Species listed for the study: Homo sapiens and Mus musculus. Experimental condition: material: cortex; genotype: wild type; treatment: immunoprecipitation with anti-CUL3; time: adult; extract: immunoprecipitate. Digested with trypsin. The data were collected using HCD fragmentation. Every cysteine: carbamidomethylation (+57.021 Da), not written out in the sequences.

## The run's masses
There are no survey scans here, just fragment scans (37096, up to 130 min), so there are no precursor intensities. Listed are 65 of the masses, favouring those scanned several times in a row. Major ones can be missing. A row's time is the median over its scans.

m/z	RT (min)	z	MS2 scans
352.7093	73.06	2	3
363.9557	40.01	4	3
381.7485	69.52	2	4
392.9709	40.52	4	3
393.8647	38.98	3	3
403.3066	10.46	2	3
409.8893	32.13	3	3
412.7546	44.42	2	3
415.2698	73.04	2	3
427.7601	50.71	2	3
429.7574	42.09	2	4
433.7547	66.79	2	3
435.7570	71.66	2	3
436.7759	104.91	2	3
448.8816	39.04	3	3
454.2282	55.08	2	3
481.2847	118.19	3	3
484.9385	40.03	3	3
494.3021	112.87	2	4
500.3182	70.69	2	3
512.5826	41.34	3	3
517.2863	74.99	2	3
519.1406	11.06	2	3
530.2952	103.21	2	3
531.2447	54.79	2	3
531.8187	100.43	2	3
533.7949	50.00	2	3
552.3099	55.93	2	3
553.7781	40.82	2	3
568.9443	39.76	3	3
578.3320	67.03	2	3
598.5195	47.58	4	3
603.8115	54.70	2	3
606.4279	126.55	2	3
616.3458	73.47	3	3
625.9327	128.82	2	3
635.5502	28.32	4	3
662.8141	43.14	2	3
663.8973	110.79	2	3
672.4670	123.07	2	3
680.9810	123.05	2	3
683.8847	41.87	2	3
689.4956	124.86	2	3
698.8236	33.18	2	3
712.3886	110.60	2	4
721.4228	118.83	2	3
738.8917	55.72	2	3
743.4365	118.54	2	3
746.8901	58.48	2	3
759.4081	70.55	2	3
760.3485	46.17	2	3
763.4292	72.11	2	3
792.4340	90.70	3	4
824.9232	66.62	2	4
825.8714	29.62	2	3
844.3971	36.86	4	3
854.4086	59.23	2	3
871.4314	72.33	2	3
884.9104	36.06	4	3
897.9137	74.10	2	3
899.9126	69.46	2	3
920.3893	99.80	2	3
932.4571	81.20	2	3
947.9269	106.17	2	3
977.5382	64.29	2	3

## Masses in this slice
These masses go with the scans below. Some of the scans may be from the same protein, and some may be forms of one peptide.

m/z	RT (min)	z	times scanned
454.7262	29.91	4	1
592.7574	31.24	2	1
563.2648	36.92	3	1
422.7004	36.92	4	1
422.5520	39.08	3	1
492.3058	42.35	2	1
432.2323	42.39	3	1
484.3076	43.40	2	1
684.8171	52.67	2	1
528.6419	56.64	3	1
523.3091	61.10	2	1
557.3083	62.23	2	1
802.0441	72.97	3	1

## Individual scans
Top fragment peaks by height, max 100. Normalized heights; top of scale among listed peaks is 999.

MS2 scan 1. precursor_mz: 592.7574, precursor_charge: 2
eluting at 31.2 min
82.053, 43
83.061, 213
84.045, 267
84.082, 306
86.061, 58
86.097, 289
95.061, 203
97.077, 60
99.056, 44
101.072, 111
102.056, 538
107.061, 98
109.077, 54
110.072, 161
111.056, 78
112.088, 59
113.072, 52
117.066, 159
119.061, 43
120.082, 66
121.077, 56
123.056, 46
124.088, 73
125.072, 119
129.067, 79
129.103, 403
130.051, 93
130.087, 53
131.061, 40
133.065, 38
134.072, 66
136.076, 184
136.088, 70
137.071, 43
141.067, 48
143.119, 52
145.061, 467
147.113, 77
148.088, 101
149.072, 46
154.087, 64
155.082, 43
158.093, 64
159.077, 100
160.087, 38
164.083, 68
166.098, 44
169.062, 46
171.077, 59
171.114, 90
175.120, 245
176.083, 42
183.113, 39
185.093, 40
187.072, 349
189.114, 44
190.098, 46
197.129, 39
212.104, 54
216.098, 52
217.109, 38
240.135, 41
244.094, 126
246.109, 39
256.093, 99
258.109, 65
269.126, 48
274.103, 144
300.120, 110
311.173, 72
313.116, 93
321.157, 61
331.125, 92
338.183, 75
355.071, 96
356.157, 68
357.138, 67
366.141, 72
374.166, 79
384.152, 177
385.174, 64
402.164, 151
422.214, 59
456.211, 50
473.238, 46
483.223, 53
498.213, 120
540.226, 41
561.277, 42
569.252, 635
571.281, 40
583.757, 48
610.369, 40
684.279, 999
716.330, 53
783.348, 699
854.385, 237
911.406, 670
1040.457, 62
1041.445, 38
Fragment assignments:
- 175.120: y1
- 338.183: y2
- 498.213: y3
- 569.252: y4
- 684.279: y5
- 783.348: y6
- 854.385: y7
- 911.406: y8
- 456.211: y8++
- 1040.457: y9
- 145.061: b2
- 274.103: b3
- 331.125: b4
- 402.164: b5
- 158.093: y1-NH3
- 321.157: y2-NH3
- 256.093: b3-H2O
- 313.116: b4-H2O
- 384.152: b5-H2O
- 483.223: b6-H2O
- 117.066: a2
- 246.109: a3
- 374.166: a5
- 101.072: int. GA-CO
- 129.067: int. GA
- 143.119: int. AV-CO
- 159.077: int. GE-CO
- 169.062: int. GE-H2O
- 171.114: int. AV
- 187.072: int. GE
- 244.094: int. GEG
- 258.109: int. EGA
- 84.045: immonium E-H2O
- 102.056: immonium E
- 112.088: immonium R-NH3
- 136.076: immonium Y
First choice: SGEGAVDACYR [high, 99%]
Source protein: Kelch-like protein 26 (Klhl26, Q8BGY4)

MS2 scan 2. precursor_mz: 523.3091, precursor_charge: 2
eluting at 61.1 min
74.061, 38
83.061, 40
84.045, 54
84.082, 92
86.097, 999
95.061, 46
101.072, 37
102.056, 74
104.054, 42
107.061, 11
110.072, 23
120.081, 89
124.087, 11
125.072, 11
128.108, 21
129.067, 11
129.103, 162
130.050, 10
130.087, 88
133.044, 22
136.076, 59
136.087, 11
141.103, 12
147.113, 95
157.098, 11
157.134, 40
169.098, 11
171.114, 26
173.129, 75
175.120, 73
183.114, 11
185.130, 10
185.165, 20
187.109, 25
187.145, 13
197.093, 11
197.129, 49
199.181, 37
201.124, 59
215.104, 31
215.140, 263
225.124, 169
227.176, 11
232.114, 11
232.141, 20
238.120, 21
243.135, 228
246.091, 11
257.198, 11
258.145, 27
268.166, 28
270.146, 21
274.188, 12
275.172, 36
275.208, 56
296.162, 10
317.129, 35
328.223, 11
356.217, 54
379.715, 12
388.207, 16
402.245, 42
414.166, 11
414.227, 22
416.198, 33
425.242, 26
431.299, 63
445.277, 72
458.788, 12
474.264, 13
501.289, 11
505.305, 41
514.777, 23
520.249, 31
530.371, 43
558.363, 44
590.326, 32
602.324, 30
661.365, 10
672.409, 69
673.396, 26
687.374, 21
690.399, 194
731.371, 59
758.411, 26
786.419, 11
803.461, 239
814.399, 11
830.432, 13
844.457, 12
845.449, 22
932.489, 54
Fragment assignments:
- 147.113: y1
- 275.208: y2
- 431.299: y4
- 530.371: y5
- 690.399: y6
- 402.245: y7++
- 458.788: y8++
- 130.050: b1
- 243.135: b2
- 356.217: b3
- 129.103: y1-H2O
- 130.087: y1-NH3
- 257.198: y2-H2O
- 225.124: b2-H2O
- 102.056: a1
- 215.140: a2
- 328.223: a3
- 157.098: int. VG
- 199.181: int. LL-CO
- 227.176: int. LL
- 317.129: int. CVG
- 416.198: int. CVGV
- 84.082: immonium K-NH3
- 86.097: immonium L/I
- 133.044: immonium C(cam)
First choice: [Acetyl]-SLLCVGVKK [high, 99%]
Source protein: Protein unc-13 homolog A (Unc13a, Q4KUS2)

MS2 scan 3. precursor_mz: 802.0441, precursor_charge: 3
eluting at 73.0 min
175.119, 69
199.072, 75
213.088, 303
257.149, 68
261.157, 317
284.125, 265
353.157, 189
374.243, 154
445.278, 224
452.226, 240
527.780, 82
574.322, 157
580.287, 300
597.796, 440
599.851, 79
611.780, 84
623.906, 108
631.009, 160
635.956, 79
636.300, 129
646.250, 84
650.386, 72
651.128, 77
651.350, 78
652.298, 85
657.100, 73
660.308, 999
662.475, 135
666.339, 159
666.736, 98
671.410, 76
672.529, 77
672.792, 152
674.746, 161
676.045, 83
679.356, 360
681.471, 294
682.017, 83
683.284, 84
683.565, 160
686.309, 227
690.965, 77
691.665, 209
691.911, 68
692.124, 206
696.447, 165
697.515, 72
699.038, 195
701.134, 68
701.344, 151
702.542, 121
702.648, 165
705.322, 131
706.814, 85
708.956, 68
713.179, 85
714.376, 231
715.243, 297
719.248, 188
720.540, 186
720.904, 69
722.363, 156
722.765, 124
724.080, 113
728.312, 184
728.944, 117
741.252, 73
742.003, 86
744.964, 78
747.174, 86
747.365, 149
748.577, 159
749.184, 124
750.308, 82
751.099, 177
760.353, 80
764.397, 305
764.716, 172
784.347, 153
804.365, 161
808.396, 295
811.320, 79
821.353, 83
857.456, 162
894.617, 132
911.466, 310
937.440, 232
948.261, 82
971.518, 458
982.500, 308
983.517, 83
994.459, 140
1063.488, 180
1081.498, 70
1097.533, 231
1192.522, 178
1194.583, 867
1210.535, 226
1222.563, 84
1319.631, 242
Fragment assignments:
- 261.157: y3
- 374.243: y4
- 445.278: y5
- 574.322: y6
- 764.397: y7
- 911.466: y8
- 982.500: y9
- 1097.533: y10
- 1194.583: y11
- 597.796: y11++
- 353.157: b3
- 452.226: b4
- 580.287: b5
- 679.356: b6
- 808.396: b7
- 937.440: b8
- 994.459: b9
- 1081.498: b10
- 1210.535: b11
- 747.365: y7-NH3
- 199.072: b2-NH3
- 1063.488: b10-H2O
- 1192.522: b11-H2O
- 284.125: int. PDA
- 750.308: int. PDAFW[Trp->Kynurenin]E
First choice: SQHVQVEEGSEPDAFW[Trp->Kynurenin]EALGGK [fairly high, 90%]
Source protein: Gelsolin (Gsn, P13020)

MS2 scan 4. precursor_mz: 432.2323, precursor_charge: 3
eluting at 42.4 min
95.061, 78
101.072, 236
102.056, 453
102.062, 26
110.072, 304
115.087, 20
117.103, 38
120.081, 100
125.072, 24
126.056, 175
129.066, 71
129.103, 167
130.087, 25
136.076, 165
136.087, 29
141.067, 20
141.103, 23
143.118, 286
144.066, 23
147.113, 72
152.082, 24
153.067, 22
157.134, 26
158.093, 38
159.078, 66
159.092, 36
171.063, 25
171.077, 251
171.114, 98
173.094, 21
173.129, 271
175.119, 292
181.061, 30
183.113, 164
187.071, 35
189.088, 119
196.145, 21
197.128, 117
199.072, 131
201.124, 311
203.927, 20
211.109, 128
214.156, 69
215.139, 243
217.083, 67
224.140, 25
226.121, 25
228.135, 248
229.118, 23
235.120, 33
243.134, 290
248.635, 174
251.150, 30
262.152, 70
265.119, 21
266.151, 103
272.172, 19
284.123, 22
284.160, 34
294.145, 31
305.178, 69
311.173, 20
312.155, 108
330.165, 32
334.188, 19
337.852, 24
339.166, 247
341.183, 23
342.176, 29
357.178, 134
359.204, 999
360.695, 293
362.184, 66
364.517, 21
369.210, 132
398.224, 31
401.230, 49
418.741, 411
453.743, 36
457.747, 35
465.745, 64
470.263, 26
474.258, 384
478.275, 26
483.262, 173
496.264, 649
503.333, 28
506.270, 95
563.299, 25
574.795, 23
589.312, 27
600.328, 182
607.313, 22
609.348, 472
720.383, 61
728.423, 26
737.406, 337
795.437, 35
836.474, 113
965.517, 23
Fragment assignments:
- 175.119: y1
- 262.152: y2
- 359.204: y3
- 496.264: y4
- 248.635: y4++
- 609.348: y5
- 305.178: y5++
- 737.406: y6
- 369.210: y6++
- 836.474: y7
- 418.741: y7++
- 965.517: y8
- 483.262: y8++
- 217.083: b2
- 330.165: b3
- 158.093: y1-NH3
- 342.176: y3-NH3
- 720.383: y6-NH3
- 360.695: y6-NH3++
- 474.258: y8-H2O++
- 199.072: b2-H2O
- 312.155: b3-H2O
- 102.056: a1
- 189.088: a2
- 173.129: int. SL-CO
- 183.113: int. SL-H2O
- 201.124: int. SL
- 211.109: int. EV-H2O
- 215.139: int. LE-CO
- 228.135: int. VQ
- 229.118: int. EV
- 235.120: int. HP
- 243.134: int. LE
- 251.150: int. IH
- 339.166: int. EVQ-H2O
- 357.178: int. EVQ
- 470.263: int. LEVQ
- 478.275: int. VQIH
- 101.072: immonium Q
- 110.072: immonium H
First choice: ESLEVQIHPSR [high, 99%]
Source protein: Basement membrane-specific heparan sulfate proteoglycan core protein (Hspg2, Q05793)

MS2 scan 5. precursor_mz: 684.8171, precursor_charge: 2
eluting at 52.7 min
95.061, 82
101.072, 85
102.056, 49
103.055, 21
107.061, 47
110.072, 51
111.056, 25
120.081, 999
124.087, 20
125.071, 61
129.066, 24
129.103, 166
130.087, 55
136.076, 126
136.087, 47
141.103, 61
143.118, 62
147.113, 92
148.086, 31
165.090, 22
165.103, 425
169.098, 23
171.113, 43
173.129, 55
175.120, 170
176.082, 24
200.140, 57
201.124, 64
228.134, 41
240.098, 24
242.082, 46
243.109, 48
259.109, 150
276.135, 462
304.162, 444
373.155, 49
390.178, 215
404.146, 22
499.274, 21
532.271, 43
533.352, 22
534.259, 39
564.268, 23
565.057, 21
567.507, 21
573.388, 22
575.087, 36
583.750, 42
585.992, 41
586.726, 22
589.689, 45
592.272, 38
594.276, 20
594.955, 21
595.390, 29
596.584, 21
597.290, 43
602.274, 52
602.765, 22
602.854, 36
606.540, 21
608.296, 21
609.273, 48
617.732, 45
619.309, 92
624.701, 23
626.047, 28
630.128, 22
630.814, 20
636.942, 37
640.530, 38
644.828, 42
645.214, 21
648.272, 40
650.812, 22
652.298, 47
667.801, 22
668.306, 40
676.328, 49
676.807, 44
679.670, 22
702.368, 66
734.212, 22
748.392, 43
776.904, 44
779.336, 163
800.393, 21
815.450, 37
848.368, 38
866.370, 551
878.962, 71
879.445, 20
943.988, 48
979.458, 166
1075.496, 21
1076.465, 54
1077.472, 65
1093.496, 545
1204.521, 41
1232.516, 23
Fragment assignments:
- 175.120: y1
- 304.162: y2
- 532.271: y4
- 619.309: y5
- 779.336: y6
- 866.370: y7
- 979.458: y8
- 1093.496: y9
- 276.135: b2
- 390.178: b3
- 602.274: y5-NH3
- 1075.496: y9-H2O
- 1076.465: y9-NH3
- 1204.521: y10-NH3
- 602.765: y10-NH3++
- 259.109: b2-NH3
- 373.155: b3-NH3
- 173.129: int. LS-CO
- 200.140: int. NL-CO
- 201.124: int. LS
- 228.134: int. NL
- 243.109: int. QN
- 101.072: immonium Q
- 102.056: immonium E
- 120.081: immonium F
- 1077.472: y9-NH3 M+1
First choice: FQNLSCSLDER [high, 99%]
Source protein: Microtubule-actin cross-linking factor 1, isoforms 1/2/3/4 (Macf1, Q9QXZ0)

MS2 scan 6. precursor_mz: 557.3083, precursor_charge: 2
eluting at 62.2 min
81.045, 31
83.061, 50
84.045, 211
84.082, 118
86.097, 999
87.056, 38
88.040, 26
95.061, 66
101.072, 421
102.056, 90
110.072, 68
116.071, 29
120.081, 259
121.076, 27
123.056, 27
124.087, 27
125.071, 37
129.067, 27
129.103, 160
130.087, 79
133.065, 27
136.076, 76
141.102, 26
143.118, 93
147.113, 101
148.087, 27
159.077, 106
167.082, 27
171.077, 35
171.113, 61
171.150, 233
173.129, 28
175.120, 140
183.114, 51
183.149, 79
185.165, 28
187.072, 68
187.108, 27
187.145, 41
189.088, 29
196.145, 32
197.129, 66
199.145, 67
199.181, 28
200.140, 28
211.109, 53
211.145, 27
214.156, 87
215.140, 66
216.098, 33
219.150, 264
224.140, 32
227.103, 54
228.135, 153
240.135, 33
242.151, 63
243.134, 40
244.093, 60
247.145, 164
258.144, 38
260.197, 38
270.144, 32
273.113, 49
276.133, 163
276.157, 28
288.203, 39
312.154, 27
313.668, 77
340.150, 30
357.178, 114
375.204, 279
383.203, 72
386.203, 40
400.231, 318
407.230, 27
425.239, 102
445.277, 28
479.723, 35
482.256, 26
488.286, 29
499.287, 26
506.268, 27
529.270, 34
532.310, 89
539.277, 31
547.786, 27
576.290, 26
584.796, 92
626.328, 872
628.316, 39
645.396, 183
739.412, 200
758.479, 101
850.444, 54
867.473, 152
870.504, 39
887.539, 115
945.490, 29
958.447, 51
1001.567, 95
Fragment assignments:
- 175.120: y1
- 400.231: y4
- 529.270: y5
- 626.328: y6
- 313.668: y6++
- 739.412: y7
- 867.473: y8
- 247.145: b2
- 375.204: b3
- 488.286: b4
- 383.203: y4-NH3
- 850.444: b8-H2O
- 219.150: a2
- 129.067: int. GA
- 183.149: int. LP-CO
- 211.145: int. LP
- 214.156: int. QL-CO
- 227.103: int. PE
- 242.151: int. QL
- 276.133: int. FQ
- 84.045: immonium E-H2O
- 86.097: immonium L/I
- 101.072: immonium Q
- 102.056: immonium E
- 120.081: immonium F
First choice: VFQLPEPGAR [high, 99%]
Source protein: Kelch-like protein 26 (Klhl26, Q8BGY4)

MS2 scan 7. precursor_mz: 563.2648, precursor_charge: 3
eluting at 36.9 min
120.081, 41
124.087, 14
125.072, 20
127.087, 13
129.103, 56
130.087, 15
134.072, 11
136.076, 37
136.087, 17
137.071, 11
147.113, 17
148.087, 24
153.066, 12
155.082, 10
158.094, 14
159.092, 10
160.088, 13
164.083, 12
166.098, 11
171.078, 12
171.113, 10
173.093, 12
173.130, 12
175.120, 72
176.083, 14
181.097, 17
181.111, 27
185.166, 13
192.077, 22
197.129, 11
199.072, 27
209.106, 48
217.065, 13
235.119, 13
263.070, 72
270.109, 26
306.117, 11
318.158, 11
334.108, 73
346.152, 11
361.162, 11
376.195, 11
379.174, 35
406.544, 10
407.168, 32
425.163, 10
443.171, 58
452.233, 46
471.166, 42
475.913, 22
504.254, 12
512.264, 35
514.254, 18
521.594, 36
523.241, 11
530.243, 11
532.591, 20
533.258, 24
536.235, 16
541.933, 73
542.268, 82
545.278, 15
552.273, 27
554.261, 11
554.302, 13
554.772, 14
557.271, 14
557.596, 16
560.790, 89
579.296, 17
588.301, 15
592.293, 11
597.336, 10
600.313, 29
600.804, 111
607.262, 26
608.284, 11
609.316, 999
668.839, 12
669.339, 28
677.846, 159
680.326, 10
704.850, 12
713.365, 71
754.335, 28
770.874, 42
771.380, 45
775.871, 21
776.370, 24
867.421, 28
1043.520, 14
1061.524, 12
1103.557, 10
Fragment assignments:
- 175.120: y1
- 376.195: y3
- 607.262: y5
- 754.335: y6
- 867.421: y7
- 512.264: y8++
- 560.790: y9++
- 609.316: y10++
- 677.846: y11++
- 452.233: y11+++
- 713.365: y12++
- 475.913: y12+++
- 770.874: y13++
- 514.254: y13+++
- 263.070: b2
- 334.108: b3
- 471.166: b4
- 158.094: y1-NH3
- 552.273: y9-NH3++
- 600.313: y10-H2O++
- 600.804: y10-NH3++
- 668.839: y11-H2O++
- 669.339: y11-NH3++
- 704.850: y12-NH3++
- 199.072: b2-CH4SO
- 270.109: b3-CH4SO
- 407.168: b4-CH4SO
- 306.117: a3
- 443.171: a4
- 541.933: parent-CH4SO+++
- 557.596: parent-NH3+++
- 209.106: int. AH
- 235.119: int. HP
- 120.081: immonium F
- 542.268: parent-CH4SO+++ M+1
- 771.380: y13++ M+1
First choice: M[Oxidation]DAHPPRLFACSNR [high, 99%]
Source protein: Gelsolin (Gsn, P13020)

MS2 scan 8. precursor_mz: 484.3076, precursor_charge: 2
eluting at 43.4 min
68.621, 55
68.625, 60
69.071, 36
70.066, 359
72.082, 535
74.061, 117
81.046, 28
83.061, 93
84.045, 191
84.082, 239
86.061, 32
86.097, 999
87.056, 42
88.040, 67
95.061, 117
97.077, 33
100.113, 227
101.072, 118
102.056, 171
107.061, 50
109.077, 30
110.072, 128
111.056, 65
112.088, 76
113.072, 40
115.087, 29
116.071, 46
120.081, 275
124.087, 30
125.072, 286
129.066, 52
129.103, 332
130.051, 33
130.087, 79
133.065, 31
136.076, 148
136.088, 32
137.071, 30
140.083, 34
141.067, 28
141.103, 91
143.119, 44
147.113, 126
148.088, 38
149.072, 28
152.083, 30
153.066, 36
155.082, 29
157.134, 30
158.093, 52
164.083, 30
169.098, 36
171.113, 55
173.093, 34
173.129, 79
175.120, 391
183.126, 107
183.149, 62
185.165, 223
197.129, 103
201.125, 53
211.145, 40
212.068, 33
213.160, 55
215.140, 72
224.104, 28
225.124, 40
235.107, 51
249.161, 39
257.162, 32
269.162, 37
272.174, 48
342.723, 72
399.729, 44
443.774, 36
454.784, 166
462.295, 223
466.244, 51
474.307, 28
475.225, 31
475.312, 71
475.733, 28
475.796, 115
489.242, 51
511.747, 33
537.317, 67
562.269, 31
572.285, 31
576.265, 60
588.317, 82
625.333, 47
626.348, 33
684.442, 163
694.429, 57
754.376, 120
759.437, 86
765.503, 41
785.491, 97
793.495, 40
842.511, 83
Fragment assignments:
- 175.120: y1
- 474.307: y4
- 684.442: y6
- 342.723: y6++
- 785.491: y7
- 183.126: b1
- 694.429: b6
- 793.495: b7
- 158.093: y1-NH3
- 257.162: y2-NH3
- 765.503: a7
- 475.796: parent-NH3++
- 70.066: immonium P
- 72.082: immonium V
- 74.061: immonium T
- 86.097: immonium L/I
- 112.088: immonium R-NH3
First choice: [Delta:H(2)C(2)]-RTPITVVR [low, 45%]; alternatively something unlisted [low, 55%]
Source protein: Gelsolin (Gsn, P13020), if the peptide is right

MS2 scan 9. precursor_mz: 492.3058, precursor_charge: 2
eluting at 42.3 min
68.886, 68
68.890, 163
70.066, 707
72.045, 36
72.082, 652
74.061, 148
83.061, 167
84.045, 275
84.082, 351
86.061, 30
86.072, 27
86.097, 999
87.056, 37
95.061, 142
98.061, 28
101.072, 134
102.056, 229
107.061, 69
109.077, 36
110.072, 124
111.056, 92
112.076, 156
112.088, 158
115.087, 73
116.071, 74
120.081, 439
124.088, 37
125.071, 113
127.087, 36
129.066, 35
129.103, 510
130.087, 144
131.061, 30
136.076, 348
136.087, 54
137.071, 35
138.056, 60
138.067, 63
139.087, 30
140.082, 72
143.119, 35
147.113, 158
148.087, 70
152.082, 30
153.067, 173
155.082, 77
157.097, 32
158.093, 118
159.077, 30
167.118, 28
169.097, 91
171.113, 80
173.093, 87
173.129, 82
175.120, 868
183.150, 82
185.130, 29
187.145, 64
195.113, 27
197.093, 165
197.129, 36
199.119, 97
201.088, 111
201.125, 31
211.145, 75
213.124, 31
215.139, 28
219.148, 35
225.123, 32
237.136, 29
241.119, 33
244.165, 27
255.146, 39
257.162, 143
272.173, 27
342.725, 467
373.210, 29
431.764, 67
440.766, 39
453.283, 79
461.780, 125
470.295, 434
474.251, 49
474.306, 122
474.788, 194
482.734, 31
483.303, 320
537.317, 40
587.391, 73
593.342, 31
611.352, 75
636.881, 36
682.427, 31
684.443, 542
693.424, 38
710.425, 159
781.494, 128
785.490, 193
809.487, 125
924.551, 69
Fragment assignments:
- 175.120: y1
- 474.306: y4
- 587.391: y5
- 684.443: y6
- 342.725: y6++
- 785.490: y7
- 199.119: b1
- 611.352: b5
- 710.425: b6
- 809.487: b7
- 158.093: y1-NH3
- 257.162: y2-NH3
- 593.342: b5-H2O
- 272.173: a2
- 682.427: a6
- 781.494: a7
- 483.303: parent-H2O++
- 173.129: int. TV-CO
- 183.150: int. PI-CO
- 187.145: int. IT-CO
- 197.129: int. IT-H2O
- 201.125: int. TV
- 211.145: int. PI
- 215.139: int. IT
- 70.066: immonium P
- 72.082: immonium V
- 74.061: immonium T
- 86.097: immonium L/I
- 112.088: immonium R-NH3
First choice: [Acetyl]-RTPITVVR [fairly high, 85%]; alternatively something unlisted [very low, 15%]
Source protein: Gelsolin (Gsn, P13020)

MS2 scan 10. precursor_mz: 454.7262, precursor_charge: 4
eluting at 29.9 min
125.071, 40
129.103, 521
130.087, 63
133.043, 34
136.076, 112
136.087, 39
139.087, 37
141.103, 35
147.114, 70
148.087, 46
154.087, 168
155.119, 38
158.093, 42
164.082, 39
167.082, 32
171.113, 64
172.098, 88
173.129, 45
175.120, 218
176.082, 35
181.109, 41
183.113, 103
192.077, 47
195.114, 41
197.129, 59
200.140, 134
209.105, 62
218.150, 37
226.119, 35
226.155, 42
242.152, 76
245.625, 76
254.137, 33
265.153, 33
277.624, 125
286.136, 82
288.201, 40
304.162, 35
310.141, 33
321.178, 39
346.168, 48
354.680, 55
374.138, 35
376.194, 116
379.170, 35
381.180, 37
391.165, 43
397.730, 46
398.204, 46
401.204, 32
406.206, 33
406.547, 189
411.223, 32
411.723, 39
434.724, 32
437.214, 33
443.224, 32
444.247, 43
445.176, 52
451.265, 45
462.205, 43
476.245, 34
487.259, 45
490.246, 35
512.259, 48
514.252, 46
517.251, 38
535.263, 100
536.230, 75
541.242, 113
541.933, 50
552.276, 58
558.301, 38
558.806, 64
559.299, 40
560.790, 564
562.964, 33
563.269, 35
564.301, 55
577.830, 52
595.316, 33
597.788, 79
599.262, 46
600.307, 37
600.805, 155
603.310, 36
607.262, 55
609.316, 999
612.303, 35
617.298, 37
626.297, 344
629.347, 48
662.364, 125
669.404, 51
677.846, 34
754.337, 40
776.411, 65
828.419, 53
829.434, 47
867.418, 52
Relative to scan 7, this peptide measures about 128.10 Da heavier. Recurring here: scan 7's y5, y6, y7, y8++, y9++, y10++, y11++ and y13+++. Shifted by that mass: scan 7's b2 to 391.165 (b3 here), b3 to 462.205 (b4 here), b4 to 599.262 (b5 here).
Fragment assignments:
- 175.120: y1
- 376.194: y3
- 536.230: y4
- 607.262: y5
- 754.337: y6
- 867.418: y7
- 512.259: y8++
- 560.790: y9++
- 609.316: y10++
- 406.547: y10+++
- 677.846: y11++
- 514.252: y13+++
- 563.269: y14+++
- 391.165: b3
- 462.205: b4
- 599.262: b5
- 158.093: y1-NH3
- 552.276: y9-NH3++
- 600.307: y10-H2O++
- 600.805: y10-NH3++
- 374.138: b3-NH3
- 398.204: b4-CH4SO
- 445.176: b4-NH3
- 535.263: b5-CH4SO
- 133.043: immonium C(cam)
First choice: KM[Oxidation]DAHPPRLFACSNR [high, 99%]
Source protein: Gelsolin (Gsn, P13020)

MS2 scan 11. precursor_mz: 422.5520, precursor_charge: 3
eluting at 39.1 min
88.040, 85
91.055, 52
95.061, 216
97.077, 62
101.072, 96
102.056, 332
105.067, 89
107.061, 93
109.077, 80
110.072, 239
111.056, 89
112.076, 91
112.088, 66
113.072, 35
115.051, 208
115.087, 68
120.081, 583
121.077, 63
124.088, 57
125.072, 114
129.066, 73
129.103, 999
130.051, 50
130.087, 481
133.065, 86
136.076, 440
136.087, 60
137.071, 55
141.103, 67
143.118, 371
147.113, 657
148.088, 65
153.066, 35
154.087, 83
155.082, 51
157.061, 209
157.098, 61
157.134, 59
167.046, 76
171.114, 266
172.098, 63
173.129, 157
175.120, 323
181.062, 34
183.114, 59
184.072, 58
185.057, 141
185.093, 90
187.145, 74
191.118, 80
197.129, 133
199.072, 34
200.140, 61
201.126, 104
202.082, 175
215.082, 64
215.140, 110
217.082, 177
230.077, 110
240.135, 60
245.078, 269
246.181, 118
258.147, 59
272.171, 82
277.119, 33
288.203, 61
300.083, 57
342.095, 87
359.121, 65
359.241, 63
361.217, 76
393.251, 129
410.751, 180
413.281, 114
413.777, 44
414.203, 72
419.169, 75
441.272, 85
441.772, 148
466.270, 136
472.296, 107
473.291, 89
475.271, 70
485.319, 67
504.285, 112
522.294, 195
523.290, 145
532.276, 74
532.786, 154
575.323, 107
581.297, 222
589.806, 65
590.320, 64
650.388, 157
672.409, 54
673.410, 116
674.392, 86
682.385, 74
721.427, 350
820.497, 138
Fragment assignments:
- 147.113: y1
- 246.181: y2
- 393.251: y3
- 197.129: y3++
- 522.294: y4
- 650.388: y5
- 721.427: y6
- 361.217: y6++
- 820.497: y7
- 410.751: y7++
- 475.271: y8++
- 532.786: y9++
- 589.806: y10++
- 202.082: b2
- 129.103: y1-H2O
- 130.087: y1-NH3
- 504.285: y4-H2O
- 466.270: y8-H2O++
- 581.297: y10-NH3++
- 184.072: b2-H2O
- 185.057: b2-NH3
- 300.083: b3-NH3
- 359.121: int. NDE
- 88.040: immonium D
- 102.056: immonium E
- 120.081: immonium F
First choice: SNDEVAKEFVK [high, 99%]
Source protein: Protein unc-13 homolog A (Unc13a, Q4KUS2)

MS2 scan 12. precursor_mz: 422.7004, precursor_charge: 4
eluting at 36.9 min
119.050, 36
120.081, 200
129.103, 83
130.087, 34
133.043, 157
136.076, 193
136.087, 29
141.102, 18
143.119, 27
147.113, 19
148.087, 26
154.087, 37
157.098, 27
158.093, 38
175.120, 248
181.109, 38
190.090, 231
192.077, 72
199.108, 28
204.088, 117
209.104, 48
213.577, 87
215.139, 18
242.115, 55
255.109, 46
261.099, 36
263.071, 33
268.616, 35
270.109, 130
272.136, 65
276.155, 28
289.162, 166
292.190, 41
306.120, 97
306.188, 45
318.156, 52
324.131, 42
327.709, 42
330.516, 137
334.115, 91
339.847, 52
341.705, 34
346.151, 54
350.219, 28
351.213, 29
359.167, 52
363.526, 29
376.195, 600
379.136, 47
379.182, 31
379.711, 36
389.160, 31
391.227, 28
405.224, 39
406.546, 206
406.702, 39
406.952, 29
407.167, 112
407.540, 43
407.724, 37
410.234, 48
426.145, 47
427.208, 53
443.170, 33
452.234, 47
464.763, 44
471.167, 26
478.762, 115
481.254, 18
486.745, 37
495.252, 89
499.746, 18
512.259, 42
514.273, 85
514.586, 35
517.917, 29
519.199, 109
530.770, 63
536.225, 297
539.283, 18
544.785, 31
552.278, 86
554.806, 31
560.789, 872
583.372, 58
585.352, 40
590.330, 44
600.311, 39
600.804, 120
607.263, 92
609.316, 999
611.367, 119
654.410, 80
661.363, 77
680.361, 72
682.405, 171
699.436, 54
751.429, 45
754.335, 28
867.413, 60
The same neutral mass as scan 7, at another charge and at about the same time. The peaks in common include that scan's y3, y5, y6, y7, y8++, y9++, y10++ and y11+++.
Fragment assignments:
- 175.120: y1
- 289.162: y2
- 376.195: y3
- 536.225: y4
- 268.616: y4++
- 607.263: y5
- 754.335: y6
- 867.413: y7
- 512.259: y8++
- 560.789: y9++
- 609.316: y10++
- 406.546: y10+++
- 452.234: y11+++
- 263.071: b2
- 471.167: b4
- 158.093: y1-NH3
- 272.136: y2-NH3
- 359.167: y3-NH3
- 519.199: y4-NH3
- 552.278: y9-NH3++
- 600.311: y10-H2O++
- 600.804: y10-NH3++
- 270.109: b3-CH4SO
- 407.167: b4-CH4SO
- 443.170: a4
- 406.702: parent-CH4SO++++
- 181.109: int. AH-CO
- 209.104: int. AH
- 324.131: int. DAH
- 351.213: int. PPR
- 585.352: int. PRLFA
- 611.367: int. PPRLF
- 682.405: int. PPRLFA
- 120.081: immonium F
- 133.043: immonium C(cam)
- 406.952: parent-CH4SO++++ M+1
First choice: M[Oxidation]DAHPPRLFACSNR [high, 99%]
Source protein: Gelsolin (Gsn, P13020)

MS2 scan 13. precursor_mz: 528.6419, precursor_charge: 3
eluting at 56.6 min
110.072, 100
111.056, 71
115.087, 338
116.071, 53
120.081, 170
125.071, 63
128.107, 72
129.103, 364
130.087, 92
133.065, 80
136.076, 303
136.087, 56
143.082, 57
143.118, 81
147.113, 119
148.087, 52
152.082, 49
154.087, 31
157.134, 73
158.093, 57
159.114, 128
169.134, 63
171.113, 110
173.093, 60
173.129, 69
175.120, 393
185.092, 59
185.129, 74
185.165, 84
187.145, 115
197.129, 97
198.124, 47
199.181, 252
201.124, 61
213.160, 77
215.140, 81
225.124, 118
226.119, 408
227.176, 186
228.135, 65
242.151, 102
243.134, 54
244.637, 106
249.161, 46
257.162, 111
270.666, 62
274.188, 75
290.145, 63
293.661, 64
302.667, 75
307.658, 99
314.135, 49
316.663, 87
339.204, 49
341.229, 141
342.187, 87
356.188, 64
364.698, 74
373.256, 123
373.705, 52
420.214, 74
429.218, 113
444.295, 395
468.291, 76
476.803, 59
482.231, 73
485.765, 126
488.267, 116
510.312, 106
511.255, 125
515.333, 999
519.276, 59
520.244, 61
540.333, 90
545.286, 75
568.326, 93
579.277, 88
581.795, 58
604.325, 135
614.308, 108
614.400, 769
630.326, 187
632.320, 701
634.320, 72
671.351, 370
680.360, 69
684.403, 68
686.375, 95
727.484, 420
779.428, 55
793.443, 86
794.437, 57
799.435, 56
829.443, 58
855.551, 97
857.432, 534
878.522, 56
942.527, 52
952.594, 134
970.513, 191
Fragment assignments:
- 175.120: y1
- 274.188: y2
- 373.256: y3
- 444.295: y4
- 515.333: y5
- 614.400: y6
- 727.484: y7
- 855.551: y8
- 952.594: y9
- 476.803: y9++
- 341.229: b3
- 488.267: b4
- 244.637: b4++
- 545.286: b5
- 632.320: b6
- 316.663: b6++
- 857.432: b8
- 429.218: b8++
- 970.513: b9
- 485.765: b9++
- 158.093: y1-NH3
- 257.162: y2-NH3
- 468.291: y9-NH3++
- 568.326: b6-CH4SO
- 614.308: b6-H2O
- 307.658: b6-H2O++
- 356.188: b7-H2O++
- 420.214: b8-H2O++
- 604.325: a6
- 829.443: a8
- 942.527: a9
- 115.087: int. AA-CO
- 143.082: int. AA
- 143.118: int. VA-CO
- 157.134: int. AL-CO
- 171.113: int. VA
- 185.092: int. SP
- 185.129: int. AL
- 185.165: int. LV-CO
- 198.124: int. PQ-CO
- 213.160: int. LV
- 226.119: int. PQ
- 242.151: int. QL
- 339.204: int. PQL
First choice: RALM[Oxidation]GSPQLVAAVVR [high, 99%]
Source protein: Junction plakoglobin (Jup, Q02257)

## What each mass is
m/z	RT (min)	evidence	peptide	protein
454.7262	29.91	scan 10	KM[Oxidation]DAHPPRLFACSNR	Gsn
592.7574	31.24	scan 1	SGEGAVDACYR	Klhl26
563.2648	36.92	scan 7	M[Oxidation]DAHPPRLFACSNR	Gsn
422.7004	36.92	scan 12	M[Oxidation]DAHPPRLFACSNR	Gsn
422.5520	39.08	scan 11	SNDEVAKEFVK	Unc13a
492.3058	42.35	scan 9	[Acetyl]-RTPITVVR	Gsn
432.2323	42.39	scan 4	ESLEVQIHPSR	Hspg2
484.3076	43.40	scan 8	[Delta:H(2)C(2)]-RTPITVVR (only a guess)	Gsn, if the peptide is right
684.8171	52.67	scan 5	FQNLSCSLDER	Macf1
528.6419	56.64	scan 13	RALM[Oxidation]GSPQLVAAVVR	Jup
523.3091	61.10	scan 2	[Acetyl]-SLLCVGVKK	Unc13a
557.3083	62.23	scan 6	VFQLPEPGAR	Klhl26
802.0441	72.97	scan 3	SQHVQVEEGSEPDAFW[Trp->Kynurenin]EALGGK	Gsn

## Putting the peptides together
- Scans 1 and 6: 2 peptides of Kelch-like protein 26 (Klhl26, Q8BGY4). These scans cover residues 321-330 and 366-376 of its 606 residues.
- Scans 2 and 11: 2 peptides of Protein unc-13 homolog A (Unc13a, Q4KUS2). These scans cover residues 2-10 and 1685-1695 of its 1712 residues.
- Scans 3, 7, 9, 10 and 12: 4 peptides of Gelsolin (Gsn, P13020). These scans cover residues 625-646, 659-673 and 739-746 of its 780 residues. Scan 8 may belong here too.